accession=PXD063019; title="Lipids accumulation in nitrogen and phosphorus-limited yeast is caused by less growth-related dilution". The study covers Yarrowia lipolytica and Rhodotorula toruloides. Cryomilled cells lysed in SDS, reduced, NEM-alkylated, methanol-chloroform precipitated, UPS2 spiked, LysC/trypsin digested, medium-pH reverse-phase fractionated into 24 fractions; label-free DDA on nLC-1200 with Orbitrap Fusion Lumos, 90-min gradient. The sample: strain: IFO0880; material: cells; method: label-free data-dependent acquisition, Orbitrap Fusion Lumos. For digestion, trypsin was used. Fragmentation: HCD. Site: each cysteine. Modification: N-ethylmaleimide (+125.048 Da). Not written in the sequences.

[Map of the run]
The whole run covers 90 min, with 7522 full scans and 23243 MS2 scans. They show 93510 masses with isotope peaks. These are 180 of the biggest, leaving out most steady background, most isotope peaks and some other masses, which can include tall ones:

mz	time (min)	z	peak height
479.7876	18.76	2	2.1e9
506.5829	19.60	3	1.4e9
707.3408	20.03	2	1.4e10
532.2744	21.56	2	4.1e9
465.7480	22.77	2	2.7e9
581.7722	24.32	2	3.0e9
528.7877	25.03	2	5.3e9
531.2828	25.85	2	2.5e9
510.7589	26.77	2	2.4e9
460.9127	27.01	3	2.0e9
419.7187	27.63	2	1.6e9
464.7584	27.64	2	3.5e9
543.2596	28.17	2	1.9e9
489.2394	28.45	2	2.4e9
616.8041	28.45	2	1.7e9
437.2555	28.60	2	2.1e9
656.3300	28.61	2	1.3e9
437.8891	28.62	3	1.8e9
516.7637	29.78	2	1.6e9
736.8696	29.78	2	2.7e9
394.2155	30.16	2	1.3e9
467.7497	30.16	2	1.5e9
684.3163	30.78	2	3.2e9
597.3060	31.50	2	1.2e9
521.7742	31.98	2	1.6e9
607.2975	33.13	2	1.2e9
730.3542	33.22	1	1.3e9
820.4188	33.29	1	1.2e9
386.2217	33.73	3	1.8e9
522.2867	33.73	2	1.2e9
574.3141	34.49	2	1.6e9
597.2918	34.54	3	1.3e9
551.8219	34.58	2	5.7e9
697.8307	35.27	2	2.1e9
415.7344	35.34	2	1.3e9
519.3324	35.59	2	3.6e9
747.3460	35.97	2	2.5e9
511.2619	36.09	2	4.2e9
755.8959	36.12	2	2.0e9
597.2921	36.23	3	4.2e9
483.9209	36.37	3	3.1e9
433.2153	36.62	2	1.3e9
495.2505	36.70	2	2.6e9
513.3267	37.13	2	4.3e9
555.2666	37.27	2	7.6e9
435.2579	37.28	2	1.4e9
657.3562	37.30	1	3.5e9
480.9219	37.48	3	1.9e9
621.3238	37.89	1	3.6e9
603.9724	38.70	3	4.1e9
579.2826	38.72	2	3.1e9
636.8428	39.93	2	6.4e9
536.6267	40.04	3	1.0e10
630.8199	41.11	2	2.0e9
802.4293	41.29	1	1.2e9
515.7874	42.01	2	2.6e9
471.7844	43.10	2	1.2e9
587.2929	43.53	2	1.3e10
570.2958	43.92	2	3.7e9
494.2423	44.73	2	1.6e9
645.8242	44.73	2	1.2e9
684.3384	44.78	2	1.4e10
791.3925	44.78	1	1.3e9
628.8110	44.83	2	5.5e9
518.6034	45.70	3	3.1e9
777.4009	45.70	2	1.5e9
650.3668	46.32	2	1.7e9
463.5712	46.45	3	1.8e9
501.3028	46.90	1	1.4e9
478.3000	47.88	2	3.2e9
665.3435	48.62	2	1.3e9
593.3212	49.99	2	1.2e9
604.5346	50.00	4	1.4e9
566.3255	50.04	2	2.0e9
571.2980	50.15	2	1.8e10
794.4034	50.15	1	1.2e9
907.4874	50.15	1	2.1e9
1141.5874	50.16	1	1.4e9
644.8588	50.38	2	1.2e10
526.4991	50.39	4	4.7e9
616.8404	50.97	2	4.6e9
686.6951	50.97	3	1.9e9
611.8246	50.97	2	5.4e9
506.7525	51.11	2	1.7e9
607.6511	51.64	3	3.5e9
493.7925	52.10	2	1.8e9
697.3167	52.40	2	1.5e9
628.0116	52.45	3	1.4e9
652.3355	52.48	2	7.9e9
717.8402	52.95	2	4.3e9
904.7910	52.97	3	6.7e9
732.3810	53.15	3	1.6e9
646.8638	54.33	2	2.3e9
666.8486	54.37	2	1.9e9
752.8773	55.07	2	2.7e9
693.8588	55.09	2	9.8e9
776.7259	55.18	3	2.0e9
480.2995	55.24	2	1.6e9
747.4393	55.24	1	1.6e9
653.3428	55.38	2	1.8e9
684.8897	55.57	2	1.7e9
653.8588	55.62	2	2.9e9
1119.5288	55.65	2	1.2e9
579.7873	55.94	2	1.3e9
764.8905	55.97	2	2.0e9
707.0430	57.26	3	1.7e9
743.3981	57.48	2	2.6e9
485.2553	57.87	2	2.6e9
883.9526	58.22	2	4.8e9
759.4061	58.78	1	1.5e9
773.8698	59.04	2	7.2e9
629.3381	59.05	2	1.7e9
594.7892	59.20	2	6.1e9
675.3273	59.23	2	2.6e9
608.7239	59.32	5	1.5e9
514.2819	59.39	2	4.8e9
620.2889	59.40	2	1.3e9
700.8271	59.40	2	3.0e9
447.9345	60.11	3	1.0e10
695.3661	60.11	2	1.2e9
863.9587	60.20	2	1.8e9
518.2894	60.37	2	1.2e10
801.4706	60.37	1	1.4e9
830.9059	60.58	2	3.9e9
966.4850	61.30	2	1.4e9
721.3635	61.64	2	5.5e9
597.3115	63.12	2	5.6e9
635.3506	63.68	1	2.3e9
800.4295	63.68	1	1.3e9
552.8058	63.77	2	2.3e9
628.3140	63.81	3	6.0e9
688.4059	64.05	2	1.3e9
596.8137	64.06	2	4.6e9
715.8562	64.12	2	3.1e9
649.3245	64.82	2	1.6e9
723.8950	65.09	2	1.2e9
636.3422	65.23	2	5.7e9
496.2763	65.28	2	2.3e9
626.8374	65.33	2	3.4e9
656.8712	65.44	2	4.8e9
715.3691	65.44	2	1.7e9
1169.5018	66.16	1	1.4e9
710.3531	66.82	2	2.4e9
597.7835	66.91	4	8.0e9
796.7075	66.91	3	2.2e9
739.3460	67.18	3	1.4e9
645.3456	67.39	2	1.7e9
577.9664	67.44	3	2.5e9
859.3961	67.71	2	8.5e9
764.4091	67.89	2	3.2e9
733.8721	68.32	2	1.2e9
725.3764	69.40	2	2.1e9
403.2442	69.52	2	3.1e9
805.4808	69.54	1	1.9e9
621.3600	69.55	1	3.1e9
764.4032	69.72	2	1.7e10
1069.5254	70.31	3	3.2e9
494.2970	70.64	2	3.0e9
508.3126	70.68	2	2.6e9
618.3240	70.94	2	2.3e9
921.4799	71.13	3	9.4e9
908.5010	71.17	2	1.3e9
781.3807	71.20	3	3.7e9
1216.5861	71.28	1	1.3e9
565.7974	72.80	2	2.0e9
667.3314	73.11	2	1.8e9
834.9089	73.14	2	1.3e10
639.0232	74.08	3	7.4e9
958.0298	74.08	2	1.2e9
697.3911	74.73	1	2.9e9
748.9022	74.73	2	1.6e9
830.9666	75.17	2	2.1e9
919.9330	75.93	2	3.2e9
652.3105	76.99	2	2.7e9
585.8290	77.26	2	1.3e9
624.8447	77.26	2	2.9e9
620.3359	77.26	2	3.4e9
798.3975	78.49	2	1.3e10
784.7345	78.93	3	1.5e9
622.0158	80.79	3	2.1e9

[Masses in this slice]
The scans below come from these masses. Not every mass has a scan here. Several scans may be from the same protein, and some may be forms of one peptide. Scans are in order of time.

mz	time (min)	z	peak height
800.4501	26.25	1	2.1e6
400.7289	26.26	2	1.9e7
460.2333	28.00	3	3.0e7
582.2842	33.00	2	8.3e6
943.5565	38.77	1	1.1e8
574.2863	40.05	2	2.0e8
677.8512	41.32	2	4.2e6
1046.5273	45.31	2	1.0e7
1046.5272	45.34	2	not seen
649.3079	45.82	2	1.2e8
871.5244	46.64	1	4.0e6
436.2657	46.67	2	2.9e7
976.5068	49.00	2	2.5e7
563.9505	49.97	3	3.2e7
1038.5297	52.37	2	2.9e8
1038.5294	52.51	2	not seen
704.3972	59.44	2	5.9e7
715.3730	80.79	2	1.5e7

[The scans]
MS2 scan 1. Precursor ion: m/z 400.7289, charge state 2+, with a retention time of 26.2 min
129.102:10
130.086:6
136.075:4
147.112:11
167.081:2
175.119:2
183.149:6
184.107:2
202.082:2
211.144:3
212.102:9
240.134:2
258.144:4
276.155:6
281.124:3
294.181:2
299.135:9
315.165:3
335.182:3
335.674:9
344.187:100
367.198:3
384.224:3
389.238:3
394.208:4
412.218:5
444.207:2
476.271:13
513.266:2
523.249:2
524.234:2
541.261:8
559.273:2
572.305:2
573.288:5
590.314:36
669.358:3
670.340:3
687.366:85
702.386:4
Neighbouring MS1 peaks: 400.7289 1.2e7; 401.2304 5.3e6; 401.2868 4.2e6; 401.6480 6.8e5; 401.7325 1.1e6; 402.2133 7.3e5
Candidate: LPNSLEK [0.95]
From: BY PROTMAP: gi|472588501|gb|EMS25973.1| glutamine synthetase [Rhodosporidium toruloides NP11] gi|647396293|emb|CDR38329.1| RHTO0S03e08306g1_1 [Rhodosporidium toruloides] (FGENESH: predicted gene_1.524, A0A0K3C755)
Labelled peaks: 129.102 y(1)-H2O, 130.086 y(1)-NH3, 147.112 y(1), 183.149 a(2), 184.107 PN-CO internal, 202.082 NS internal, 211.144 b(2), 212.102 PN internal, 258.144 y(2)-H2O, 276.155 y(2), 281.124 PNS-H2O internal, 299.135 PNS internal, 315.165 NSL internal, 335.182 y(6)-H2O²⁺, 335.674 y(6)-NH3²⁺, 344.187 y(6)²⁺, 384.224 a(4), 389.238 y(3), 394.208 b(4)-H2O, 412.218 b(4), 444.207 NSLE internal, 476.271 y(4), 541.261 PNSLE internal, 572.305 y(5)-H2O, 573.288 y(5)-NH3, 590.314 y(5), 669.358 y(6)-H2O, 670.340 y(6)-NH3, 687.366 y(6)

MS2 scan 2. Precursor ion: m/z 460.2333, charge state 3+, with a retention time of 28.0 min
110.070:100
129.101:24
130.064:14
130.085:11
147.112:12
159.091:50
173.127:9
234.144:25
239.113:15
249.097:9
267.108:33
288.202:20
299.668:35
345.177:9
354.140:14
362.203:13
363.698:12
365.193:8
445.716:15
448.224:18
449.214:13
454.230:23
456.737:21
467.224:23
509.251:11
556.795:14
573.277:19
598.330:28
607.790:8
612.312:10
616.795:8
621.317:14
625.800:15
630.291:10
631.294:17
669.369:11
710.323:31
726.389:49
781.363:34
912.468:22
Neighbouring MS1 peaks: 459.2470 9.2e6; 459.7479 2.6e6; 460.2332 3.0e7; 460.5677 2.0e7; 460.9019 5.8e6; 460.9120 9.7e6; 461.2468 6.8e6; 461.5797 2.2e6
Candidate: HESLWGAHVQSK [0.99]
From: Uncharacterized protein (FGENESH: predicted gene_14.75, A0A0K3CLY1)
Labelled peaks: 110.070 Imm-H, 129.101 y(1)-H2O, 130.085 y(1)-NH3, 147.112 y(1), 159.091 Imm-W, 234.144 y(2), 239.113 a(2), 249.097 b(2)-H2O, 267.108 b(2), 299.668 y(5)²⁺, 345.177 y(3)-NH3, 354.140 b(3), 362.203 y(3), 363.698 y(7)²⁺, 365.193 HVQ internal, 448.224 y(8)-NH3²⁺, 449.214 b(4)-H2O, 454.230 precursor-H2O³⁺, 456.737 y(8)²⁺, 467.224 b(4), 509.251 b(9)²⁺, 556.795 y(10)²⁺, 573.277 b(10)²⁺, 598.330 y(5), 607.790 b(11)-H2O²⁺, 612.312 y(11)-H2O²⁺, 616.795 b(11)²⁺, 621.317 y(11)²⁺, 669.369 y(6), 710.323 b(6), 726.389 y(7), 781.363 b(7), 912.468 y(8)

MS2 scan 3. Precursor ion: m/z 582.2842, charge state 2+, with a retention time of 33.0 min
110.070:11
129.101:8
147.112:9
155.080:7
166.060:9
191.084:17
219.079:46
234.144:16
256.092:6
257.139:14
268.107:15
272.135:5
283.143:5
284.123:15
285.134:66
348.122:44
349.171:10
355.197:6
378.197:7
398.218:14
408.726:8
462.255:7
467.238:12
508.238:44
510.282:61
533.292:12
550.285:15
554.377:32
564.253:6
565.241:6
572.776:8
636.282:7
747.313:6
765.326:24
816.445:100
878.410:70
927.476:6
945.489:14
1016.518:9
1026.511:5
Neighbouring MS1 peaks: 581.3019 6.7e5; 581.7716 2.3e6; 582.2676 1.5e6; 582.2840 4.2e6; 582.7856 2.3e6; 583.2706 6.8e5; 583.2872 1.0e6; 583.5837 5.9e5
Candidate: M(ox)AEPSVAIDSK [0.99]
From: Cohesin-associated protein Pds5 (AAT19DRAFT_9437, A0A2T0A261)
Labelled peaks: 129.101 y(1)-H2O, 147.112 y(1), 155.080 b(2)-CH4SO, 191.084 a(2), 219.079 b(2), 234.144 y(2), 284.123 b(3)-CH4SO, 348.122 b(3), 349.171 y(3), 355.197 PSVA internal, 408.726 y(8)²⁺, 462.255 y(4), 533.292 y(5), 550.285 precursor-CH4SO²⁺, 816.445 y(8), 927.476 y(9)-H2O, 945.489 y(9), 1016.518 y(10)

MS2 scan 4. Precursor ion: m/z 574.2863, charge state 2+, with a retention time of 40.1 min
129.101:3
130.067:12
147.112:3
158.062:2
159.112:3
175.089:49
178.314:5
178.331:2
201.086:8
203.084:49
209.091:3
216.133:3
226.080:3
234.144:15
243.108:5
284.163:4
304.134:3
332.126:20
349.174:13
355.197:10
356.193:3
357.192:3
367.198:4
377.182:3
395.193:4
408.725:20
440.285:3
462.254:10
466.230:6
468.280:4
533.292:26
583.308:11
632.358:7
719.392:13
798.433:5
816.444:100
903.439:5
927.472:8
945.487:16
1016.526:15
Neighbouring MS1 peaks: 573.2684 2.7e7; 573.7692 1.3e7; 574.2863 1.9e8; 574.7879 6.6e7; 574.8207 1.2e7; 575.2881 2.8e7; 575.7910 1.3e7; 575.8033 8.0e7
Against scan 3, this peptide measures about 16.00 Da lighter. Shared peaks include that scan's y(2), y(3), y(4), y(5), y(8), y(8)²⁺, y(9) and y(10). Moved by the same mass: scan 3's b(2) to 203.084, b(3) to 332.126.
Candidate: MAEPSVAIDSK [0.99]
From: Cohesin-associated protein Pds5 (AAT19DRAFT_9437, A0A2T0A261)
Labelled peaks: 129.101 y(1)-H2O, 147.112 y(1), 175.089 a(2), 201.086 AE internal, 203.084 b(2), 216.133 y(2)-H2O, 234.144 y(2), 304.134 a(3), 332.126 b(3), 349.174 y(3), 355.197 PSVA internal, 408.725 y(8)²⁺, 462.254 y(4), 468.280 PSVAI internal, 533.292 y(5), 583.308 PSVAID internal, 632.358 y(6), 719.392 y(7), 798.433 y(8)-H2O, 816.444 y(8), 927.472 y(9)-H2O, 945.487 y(9), 1016.526 y(10)

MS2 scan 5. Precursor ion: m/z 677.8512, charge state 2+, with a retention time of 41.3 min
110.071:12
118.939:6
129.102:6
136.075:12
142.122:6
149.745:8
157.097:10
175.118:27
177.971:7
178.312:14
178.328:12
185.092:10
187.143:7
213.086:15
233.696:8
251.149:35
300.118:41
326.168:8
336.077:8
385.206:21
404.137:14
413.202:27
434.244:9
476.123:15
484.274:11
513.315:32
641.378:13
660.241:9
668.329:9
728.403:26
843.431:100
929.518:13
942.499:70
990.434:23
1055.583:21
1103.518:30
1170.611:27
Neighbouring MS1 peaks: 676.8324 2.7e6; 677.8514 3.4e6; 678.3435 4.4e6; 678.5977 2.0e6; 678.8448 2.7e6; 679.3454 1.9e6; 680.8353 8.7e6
Candidate: SPDLVDSQPAAVR [0.99]
From: BY PROTMAP: gi|472584887|gb|EMS22462.1| PH domain containing protein [Rhodosporidium toruloides NP11] gi|647400978|emb|CDR46885.1| RHTO0S13e02916g1_1 [Rhodosporidium toruloides] (FGENESH: predicted gene_18.13, A0A0K3CVZ1)
Labelled peaks: 157.097 a(2), 175.118 y(1), 185.092 b(2), 213.086 PD internal, 300.118 b(3), 326.168 PDL internal, 385.206 a(4), 413.202 b(4), 513.315 y(5), 641.378 y(6), 728.403 y(7), 843.431 y(8), 942.499 y(9), 1055.583 y(10), 1170.611 y(11)

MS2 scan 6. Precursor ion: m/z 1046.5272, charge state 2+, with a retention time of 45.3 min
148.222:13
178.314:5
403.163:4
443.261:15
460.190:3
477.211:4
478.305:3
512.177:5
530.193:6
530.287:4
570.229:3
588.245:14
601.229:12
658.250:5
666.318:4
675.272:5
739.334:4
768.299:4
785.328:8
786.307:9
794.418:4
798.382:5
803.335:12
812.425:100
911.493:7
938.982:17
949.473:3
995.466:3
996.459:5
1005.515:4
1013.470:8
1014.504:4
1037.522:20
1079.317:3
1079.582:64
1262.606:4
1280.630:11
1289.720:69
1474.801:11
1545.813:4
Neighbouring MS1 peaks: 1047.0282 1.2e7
Candidate: QSPSM(ox)AGQPLPAVPGGASPQAK [0.90]
From: TBP-associated factor 12 (FGENESH: predicted gene_11.317, A0A0K3CNB7)
Labelled peaks: 403.163 PSM(ox)A internal, 443.261 y(4), 478.305 PLPAV internal, 530.193 b(5)-NH3, 530.287 y(5), 588.245 PSM(ox)AGQ internal, 601.229 b(6)-NH3, 658.250 b(7)-NH3, 675.272 b(7), 739.334 b(8)-CH4SO, 785.328 b(8)-H2O, 786.307 b(8)-NH3, 794.418 y(9)-H2O, 803.335 b(8), 812.425 y(9), 911.493 y(10), 938.982 y(20)²⁺, 949.473 b(10)-CH4SO, 995.466 b(10)-H2O, 1013.470 b(10), 1037.522 precursor-H2O²⁺, 1079.582 y(12), 1280.630 b(13), 1289.720 y(14), 1474.801 y(16)

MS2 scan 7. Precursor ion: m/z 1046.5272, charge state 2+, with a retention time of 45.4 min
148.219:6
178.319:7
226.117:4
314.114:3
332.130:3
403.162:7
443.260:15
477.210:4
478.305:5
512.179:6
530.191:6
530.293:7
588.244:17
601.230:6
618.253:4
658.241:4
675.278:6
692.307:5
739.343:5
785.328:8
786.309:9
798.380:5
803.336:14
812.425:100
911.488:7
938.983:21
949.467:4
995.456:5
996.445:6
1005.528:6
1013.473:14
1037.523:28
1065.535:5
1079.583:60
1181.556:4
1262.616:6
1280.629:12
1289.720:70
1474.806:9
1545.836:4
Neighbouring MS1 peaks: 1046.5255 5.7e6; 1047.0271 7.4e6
Same precursor as scan 6 and at about the same time. Recurring here: scan 6's y(4), y(5), y(9), y(10), y(12), y(14), y(16) and y(20)²⁺.
Candidate: QSPSM(ox)AGQPLPAVPGGASPQAK [0.90]
From: TBP-associated factor 12 (FGENESH: predicted gene_11.317, A0A0K3CNB7)
Labelled peaks: 226.117 QP internal, 403.162 PSM(ox)A internal, 443.260 y(4), 478.305 PLPAV internal, 530.191 b(5)-NH3, 530.293 y(5), 588.244 PSM(ox)AGQ internal, 601.230 b(6)-NH3, 618.253 b(6), 675.278 b(7), 785.328 b(8)-H2O, 786.309 b(8)-NH3, 803.336 b(8), 812.425 y(9), 911.488 y(10), 938.983 y(20)²⁺, 949.467 b(10)-CH4SO, 995.456 b(10)-H2O, 996.445 b(10)-NH3, 1013.473 b(10), 1037.523 precursor-H2O²⁺, 1079.583 y(12), 1181.556 b(12), 1262.616 b(13)-H2O, 1280.629 b(13), 1289.720 y(14), 1474.806 y(16), 1545.836 y(17)

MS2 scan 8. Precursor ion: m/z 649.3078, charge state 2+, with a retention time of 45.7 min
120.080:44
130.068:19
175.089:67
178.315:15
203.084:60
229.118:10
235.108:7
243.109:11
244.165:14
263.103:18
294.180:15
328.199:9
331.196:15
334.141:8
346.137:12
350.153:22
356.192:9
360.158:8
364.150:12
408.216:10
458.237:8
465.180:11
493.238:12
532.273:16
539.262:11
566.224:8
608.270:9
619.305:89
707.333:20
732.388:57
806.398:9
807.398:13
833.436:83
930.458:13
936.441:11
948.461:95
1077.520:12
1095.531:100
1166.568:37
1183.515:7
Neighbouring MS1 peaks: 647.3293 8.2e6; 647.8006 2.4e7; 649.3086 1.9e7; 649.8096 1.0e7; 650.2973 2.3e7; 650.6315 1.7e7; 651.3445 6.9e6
Candidate: MAFDTISSNSPK [0.99]
From: Cohesin-associated protein Pds5 (AAT19DRAFT_9437, A0A2T0A261)
Labelled peaks: 120.080 Imm-F, 175.089 a(2), 203.084 b(2), 235.108 FD-CO internal, 244.165 y(2), 263.103 FD internal, 331.196 y(3), 334.141 AFD internal, 346.137 FDT-H2O internal, 350.153 b(3), 364.150 FDT internal, 408.216 y(8)-H2O²⁺, 465.180 b(4), 532.273 y(5), 539.262 y(10)-H2O²⁺, 566.224 b(5), 619.305 y(6), 732.388 y(7), 833.436 y(8), 930.458 y(9)-H2O, 948.461 y(9), 1077.520 y(10)-H2O, 1095.531 y(10), 1166.568 y(11)
Probable second peptide in the scan: LDMEVVDGSSSR, 2+, precursor 647.80. Ions: 229.118 b(2), 360.158 b(3), 493.238 y(5), 707.333 y(7), 806.398 y(8)

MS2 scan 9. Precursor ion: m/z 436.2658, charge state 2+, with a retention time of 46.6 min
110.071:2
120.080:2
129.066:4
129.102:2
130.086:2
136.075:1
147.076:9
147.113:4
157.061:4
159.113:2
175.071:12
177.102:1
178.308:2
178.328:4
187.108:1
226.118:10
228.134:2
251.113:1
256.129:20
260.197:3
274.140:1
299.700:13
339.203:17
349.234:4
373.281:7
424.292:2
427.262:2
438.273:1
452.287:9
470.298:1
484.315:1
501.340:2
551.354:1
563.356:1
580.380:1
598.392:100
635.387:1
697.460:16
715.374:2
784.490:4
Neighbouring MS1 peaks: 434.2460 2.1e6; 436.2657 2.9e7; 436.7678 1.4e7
Candidate: SSVPQLLK [0.99]
From: Cohesin-associated protein Pds5 (AAT19DRAFT_9437, A0A2T0A261)
Labelled peaks: 129.102 y(1)-H2O, 130.086 y(1)-NH3, 147.076 a(2), 147.113 y(1), 157.061 b(2)-H2O, 159.113 SV-CO internal, 175.071 b(2), 187.108 SV internal, 226.118 PQ internal, 256.129 b(3)-H2O, 260.197 y(2), 274.140 b(3), 299.700 y(5)²⁺, 339.203 PQL internal, 349.234 y(6)²⁺, 373.281 y(3), 427.262 precursor-H2O²⁺, 438.273 VPQL internal, 452.287 PQLL internal, 484.315 y(4)-NH3, 501.340 y(4), 598.392 y(5), 697.460 y(6), 784.490 y(7)

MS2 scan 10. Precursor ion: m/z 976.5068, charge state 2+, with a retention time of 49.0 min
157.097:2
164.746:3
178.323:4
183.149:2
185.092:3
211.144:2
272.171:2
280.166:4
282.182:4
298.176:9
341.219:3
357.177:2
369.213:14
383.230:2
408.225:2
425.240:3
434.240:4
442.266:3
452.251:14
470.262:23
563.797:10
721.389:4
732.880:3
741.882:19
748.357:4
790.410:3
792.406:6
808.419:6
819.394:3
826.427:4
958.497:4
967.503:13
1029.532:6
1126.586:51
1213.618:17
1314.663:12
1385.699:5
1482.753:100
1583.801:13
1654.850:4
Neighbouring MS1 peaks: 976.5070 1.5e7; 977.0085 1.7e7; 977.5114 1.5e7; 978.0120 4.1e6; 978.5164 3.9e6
Candidate: SPLATPATSPPLASSSSQPR [0.99]
From: BY PROTMAP: gi|472584887|gb|EMS22462.1| PH domain containing protein [Rhodosporidium toruloides NP11] gi|647400978|emb|CDR46885.1| RHTO0S13e02916g1_1 [Rhodosporidium toruloides] (FGENESH: predicted gene_18.13, A0A0K3CVZ1)
Labelled peaks: 157.097 a(2), 183.149 PL-CO internal, 185.092 b(2), 211.144 PL internal, 272.171 y(2), 280.166 b(3)-H2O, 282.182 PLA internal, 298.176 b(3), 341.219 a(4), 357.177 PATS internal, 369.213 b(4), 383.230 PLAT internal, 442.266 a(5), 452.251 b(5)-H2O, 470.262 b(5), 563.797 y(11)²⁺, 721.389 b(8)-H2O, 732.880 y(15)-H2O²⁺, 741.882 y(15)²⁺, 748.357 y(7), 792.406 y(16)²⁺, 808.419 b(9)-H2O, 819.394 y(8), 826.427 b(9), 967.503 precursor-H2O²⁺, 1029.532 y(10), 1126.586 y(11), 1213.618 y(12), 1314.663 y(13), 1385.699 y(14), 1482.753 y(15), 1583.801 y(16), 1654.850 y(17)

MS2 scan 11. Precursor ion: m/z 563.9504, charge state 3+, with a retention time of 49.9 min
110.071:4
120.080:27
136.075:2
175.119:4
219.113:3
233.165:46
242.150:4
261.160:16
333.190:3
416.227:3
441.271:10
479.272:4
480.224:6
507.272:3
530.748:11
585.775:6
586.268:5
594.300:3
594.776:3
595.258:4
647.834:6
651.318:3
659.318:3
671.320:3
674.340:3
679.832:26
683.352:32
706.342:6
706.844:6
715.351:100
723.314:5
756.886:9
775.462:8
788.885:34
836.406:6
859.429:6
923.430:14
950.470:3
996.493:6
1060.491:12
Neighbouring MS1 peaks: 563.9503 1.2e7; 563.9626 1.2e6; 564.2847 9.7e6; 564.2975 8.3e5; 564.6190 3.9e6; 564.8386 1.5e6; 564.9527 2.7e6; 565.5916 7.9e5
Candidate: LFAGLQHSLQDM(ox)GTR [0.99]
From: Inosine-5'-monophosphate dehydrogenase (FGENESH: predicted gene_1.27, A0A0K3CAJ2)
Labelled peaks: 110.071 Imm-H, 120.080 Imm-F, 175.119 y(1), 219.113 FA internal, 233.165 a(2), 242.150 LQ internal, 261.160 b(2), 333.190 y(3), 416.227 y(4)-CH4SO, 480.224 y(4), 530.748 y(9)²⁺, 585.775 y(10)-H2O²⁺, 586.268 y(10)-NH3²⁺, 594.776 y(10)²⁺, 595.258 y(5), 647.834 y(12)-CH4SO²⁺, 651.318 y(11)²⁺, 659.318 y(6)-CH4SO, 671.320 y(12)-NH3²⁺, 679.832 y(12)²⁺, 683.352 y(13)-CH4SO²⁺, 706.342 y(13)-H2O²⁺, 706.844 y(13)-NH3²⁺, 715.351 y(13)²⁺, 723.314 y(6), 756.886 y(14)-CH4SO²⁺, 788.885 y(14)²⁺, 836.406 y(7), 859.429 y(8)-CH4SO, 923.430 y(8), 996.493 y(9)-CH4SO, 1060.491 y(9)

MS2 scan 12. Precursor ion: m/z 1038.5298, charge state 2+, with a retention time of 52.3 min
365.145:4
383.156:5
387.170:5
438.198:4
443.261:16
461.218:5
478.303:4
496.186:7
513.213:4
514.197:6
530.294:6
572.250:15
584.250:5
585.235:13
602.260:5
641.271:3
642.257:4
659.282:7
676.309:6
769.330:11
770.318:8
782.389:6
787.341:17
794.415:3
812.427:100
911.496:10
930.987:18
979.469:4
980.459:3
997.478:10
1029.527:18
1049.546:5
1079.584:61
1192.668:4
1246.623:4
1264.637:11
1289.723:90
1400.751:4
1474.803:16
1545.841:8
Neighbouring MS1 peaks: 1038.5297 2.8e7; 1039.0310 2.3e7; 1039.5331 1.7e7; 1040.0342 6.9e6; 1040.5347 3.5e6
Against scan 6, this peptide measures about 15.99 Da lighter. Shared peaks include scan 6's y(4), y(5), y(9), y(10), y(12), y(14) and y(16). Shifted by that mass, divided by the ion's charge: scan 6's b(7) to 659.282, b(8) to 787.341, b(10) to 997.478, b(13) to 1264.637, y(20)²⁺ to 930.987.
Candidate: QSPSMAGQPLPAVPGGASPQAK [0.99]
From: TBP-associated factor 12 (FGENESH: predicted gene_11.317, A0A0K3CNB7)
Labelled peaks: 383.156 b(4)-NH3, 387.170 PSMA internal, 443.261 y(4), 478.303 PLPAV internal, 513.213 b(5)-H2O, 514.197 b(5)-NH3, 530.294 y(5), 572.250 PSMAGQ internal, 584.250 b(6)-H2O, 585.235 b(6)-NH3, 602.260 b(6), 641.271 b(7)-H2O, 642.257 b(7)-NH3, 659.282 b(7), 769.330 b(8)-H2O, 770.318 b(8)-NH3, 787.341 b(8), 794.415 y(9)-H2O, 812.427 y(9), 911.496 y(10), 930.987 y(20)²⁺, 979.469 b(10)-H2O, 980.459 b(10)-NH3, 997.478 b(10), 1029.527 precursor-H2O²⁺, 1079.584 y(12), 1192.668 y(13), 1246.623 b(13)-H2O, 1264.637 b(13), 1289.723 y(14), 1400.751 y(15)-NH3, 1474.803 y(16), 1545.841 y(17)

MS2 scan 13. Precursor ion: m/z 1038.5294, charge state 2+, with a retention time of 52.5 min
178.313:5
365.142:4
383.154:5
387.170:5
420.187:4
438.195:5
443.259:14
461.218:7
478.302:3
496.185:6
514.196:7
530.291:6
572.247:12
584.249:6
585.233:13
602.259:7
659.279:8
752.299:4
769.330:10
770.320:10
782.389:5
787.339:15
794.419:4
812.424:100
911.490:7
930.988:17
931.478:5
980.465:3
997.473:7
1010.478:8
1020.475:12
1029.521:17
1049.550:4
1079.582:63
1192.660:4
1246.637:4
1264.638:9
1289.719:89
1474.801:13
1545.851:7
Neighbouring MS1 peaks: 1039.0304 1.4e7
The same precursor as scan 12 and at about the same time. The peaks in common include that scan's y(9), y(10), y(12), y(13), y(14), y(16), y(17) and y(20)²⁺.
Candidate: QSPSMAGQPLPAVPGGASPQAK [0.99]
From: TBP-associated factor 12 (FGENESH: predicted gene_11.317, A0A0K3CNB7)
Labelled peaks: 383.154 b(4)-NH3, 387.170 PSMA internal, 443.259 y(4), 478.302 PLPAV internal, 514.196 b(5)-NH3, 530.291 y(5), 572.247 PSMAGQ internal, 584.249 b(6)-H2O, 585.233 b(6)-NH3, 602.259 b(6), 659.279 b(7), 769.330 b(8)-H2O, 770.320 b(8)-NH3, 787.339 b(8), 794.419 y(9)-H2O, 812.424 y(9), 911.490 y(10), 930.988 y(20)²⁺, 997.473 b(10), 1029.521 precursor-H2O²⁺, 1079.582 y(12), 1192.660 y(13), 1264.638 b(13), 1289.719 y(14), 1474.801 y(16), 1545.851 y(17)

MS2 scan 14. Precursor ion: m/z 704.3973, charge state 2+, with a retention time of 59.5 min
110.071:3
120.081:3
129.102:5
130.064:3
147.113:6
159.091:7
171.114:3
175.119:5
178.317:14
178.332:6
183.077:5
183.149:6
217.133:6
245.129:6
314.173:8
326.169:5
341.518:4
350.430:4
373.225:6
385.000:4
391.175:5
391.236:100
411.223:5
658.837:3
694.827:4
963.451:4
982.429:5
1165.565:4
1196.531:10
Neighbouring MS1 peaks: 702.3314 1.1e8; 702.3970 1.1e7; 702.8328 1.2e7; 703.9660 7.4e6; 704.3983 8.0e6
Candidate: no reliable match

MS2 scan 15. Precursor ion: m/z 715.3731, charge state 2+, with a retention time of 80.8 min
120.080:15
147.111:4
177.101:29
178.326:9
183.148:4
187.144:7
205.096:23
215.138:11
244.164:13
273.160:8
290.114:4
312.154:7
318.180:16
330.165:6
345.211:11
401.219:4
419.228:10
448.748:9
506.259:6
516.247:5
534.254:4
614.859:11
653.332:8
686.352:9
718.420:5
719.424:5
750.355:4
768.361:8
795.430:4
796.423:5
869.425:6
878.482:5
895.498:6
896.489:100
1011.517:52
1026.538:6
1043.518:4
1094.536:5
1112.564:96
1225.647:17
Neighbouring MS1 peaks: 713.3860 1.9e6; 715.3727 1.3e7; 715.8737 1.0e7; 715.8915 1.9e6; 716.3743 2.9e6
Candidate: GFITDPICLTPK [0.99]
From: Inosine-5'-monophosphate dehydrogenase (FGENESH: predicted gene_1.27, A0A0K3CAJ2)
Labelled peaks: 120.080 Imm-F, 147.111 y(1), 177.101 a(2), 187.144 IT-CO internal, 205.096 b(2), 215.138 IT internal, 244.164 y(2), 312.154 ITD-H2O internal, 318.180 b(3), 330.165 ITD internal, 345.211 y(3), 401.219 b(4)-H2O, 419.228 b(4), 448.748 y(7)²⁺, 506.259 y(8)²⁺, 516.247 b(5)-H2O, 534.254 b(5), 653.332 PICLT internal, 686.352 y(5), 878.482 y(7)-H2O, 896.489 y(7), 1011.517 y(8), 1112.564 y(9), 1225.647 y(10)

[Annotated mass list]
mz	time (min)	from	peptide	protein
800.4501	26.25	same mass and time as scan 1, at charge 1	LPNSLEK	BY PROTMAP: gi|472588501|gb|EMS25973.1| glutamine synthetase [Rhodosporidium toruloides NP11] gi|647396293|emb|CDR38329.1| RHTO0S03e08306g1_1 [Rhodosporidium toruloides] (A0A0K3C755)
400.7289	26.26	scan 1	LPNSLEK	BY PROTMAP: gi|472588501|gb|EMS25973.1| glutamine synthetase [Rhodosporidium toruloides NP11] gi|647396293|emb|CDR38329.1| RHTO0S03e08306g1_1 [Rhodosporidium toruloides] (A0A0K3C755)
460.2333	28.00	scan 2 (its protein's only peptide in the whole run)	HESLWGAHVQSK	Uncharacterized protein (A0A0K3CLY1) (rests on one peptide)
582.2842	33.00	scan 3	M(ox)AEPSVAIDSK	Cohesin-associated protein Pds5 (A0A2T0A261)
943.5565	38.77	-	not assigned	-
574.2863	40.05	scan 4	MAEPSVAIDSK	Cohesin-associated protein Pds5 (A0A2T0A261)
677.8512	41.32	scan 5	SPDLVDSQPAAVR	BY PROTMAP: gi|472584887|gb|EMS22462.1| PH domain containing protein [Rhodosporidium toruloides NP11] gi|647400978|emb|CDR46885.1| RHTO0S13e02916g1_1 [Rhodosporidium toruloides] (A0A0K3CVZ1)
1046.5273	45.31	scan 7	QSPSM(ox)AGQPLPAVPGGASPQAK	TBP-associated factor 12 (A0A0K3CNB7)
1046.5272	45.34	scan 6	QSPSM(ox)AGQPLPAVPGGASPQAK	TBP-associated factor 12 (A0A0K3CNB7)
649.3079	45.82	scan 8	MAFDTISSNSPK	Cohesin-associated protein Pds5 (A0A2T0A261)
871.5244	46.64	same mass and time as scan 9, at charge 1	SSVPQLLK	Cohesin-associated protein Pds5 (A0A2T0A261)
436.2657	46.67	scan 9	SSVPQLLK	Cohesin-associated protein Pds5 (A0A2T0A261)
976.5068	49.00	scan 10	SPLATPATSPPLASSSSQPR	BY PROTMAP: gi|472584887|gb|EMS22462.1| PH domain containing protein [Rhodosporidium toruloides NP11] gi|647400978|emb|CDR46885.1| RHTO0S13e02916g1_1 [Rhodosporidium toruloides] (A0A0K3CVZ1)
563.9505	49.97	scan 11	LFAGLQHSLQDM(ox)GTR	Inosine-5'-monophosphate dehydrogenase (A0A0K3CAJ2)
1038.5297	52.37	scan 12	QSPSMAGQPLPAVPGGASPQAK	TBP-associated factor 12 (A0A0K3CNB7)
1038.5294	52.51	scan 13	QSPSMAGQPLPAVPGGASPQAK	TBP-associated factor 12 (A0A0K3CNB7)
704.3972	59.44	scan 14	not assigned	-
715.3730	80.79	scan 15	GFITDPICLTPK	Inosine-5'-monophosphate dehydrogenase (A0A0K3CAJ2)

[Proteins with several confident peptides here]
- Scans 3, 4, 8 and 9: 3 peptides of Cohesin-associated protein Pds5 (AAT19DRAFT_9437, A0A2T0A261). These scans cover residues 148-159, 723-730 and 814-824 of its 1466 residues.
- Scans 5 and 10: 2 peptides of BY PROTMAP: gi|472584887|gb|EMS22462.1| PH domain containing protein [Rhodosporidium toruloides NP11] gi|647400978|emb|CDR46885.1| RHTO0S13e02916g1_1 [Rhodosporidium toruloides] (FGENESH: predicted gene_18.13, A0A0K3CVZ1). These scans cover residues 211-223 and 477-496 of its 1055 residues.
- Scans 11 and 15: 2 peptides of Inosine-5'-monophosphate dehydrogenase (FGENESH: predicted gene_1.27, A0A0K3CAJ2). These scans cover residues 120-131 and 477-491 of its 532 residues.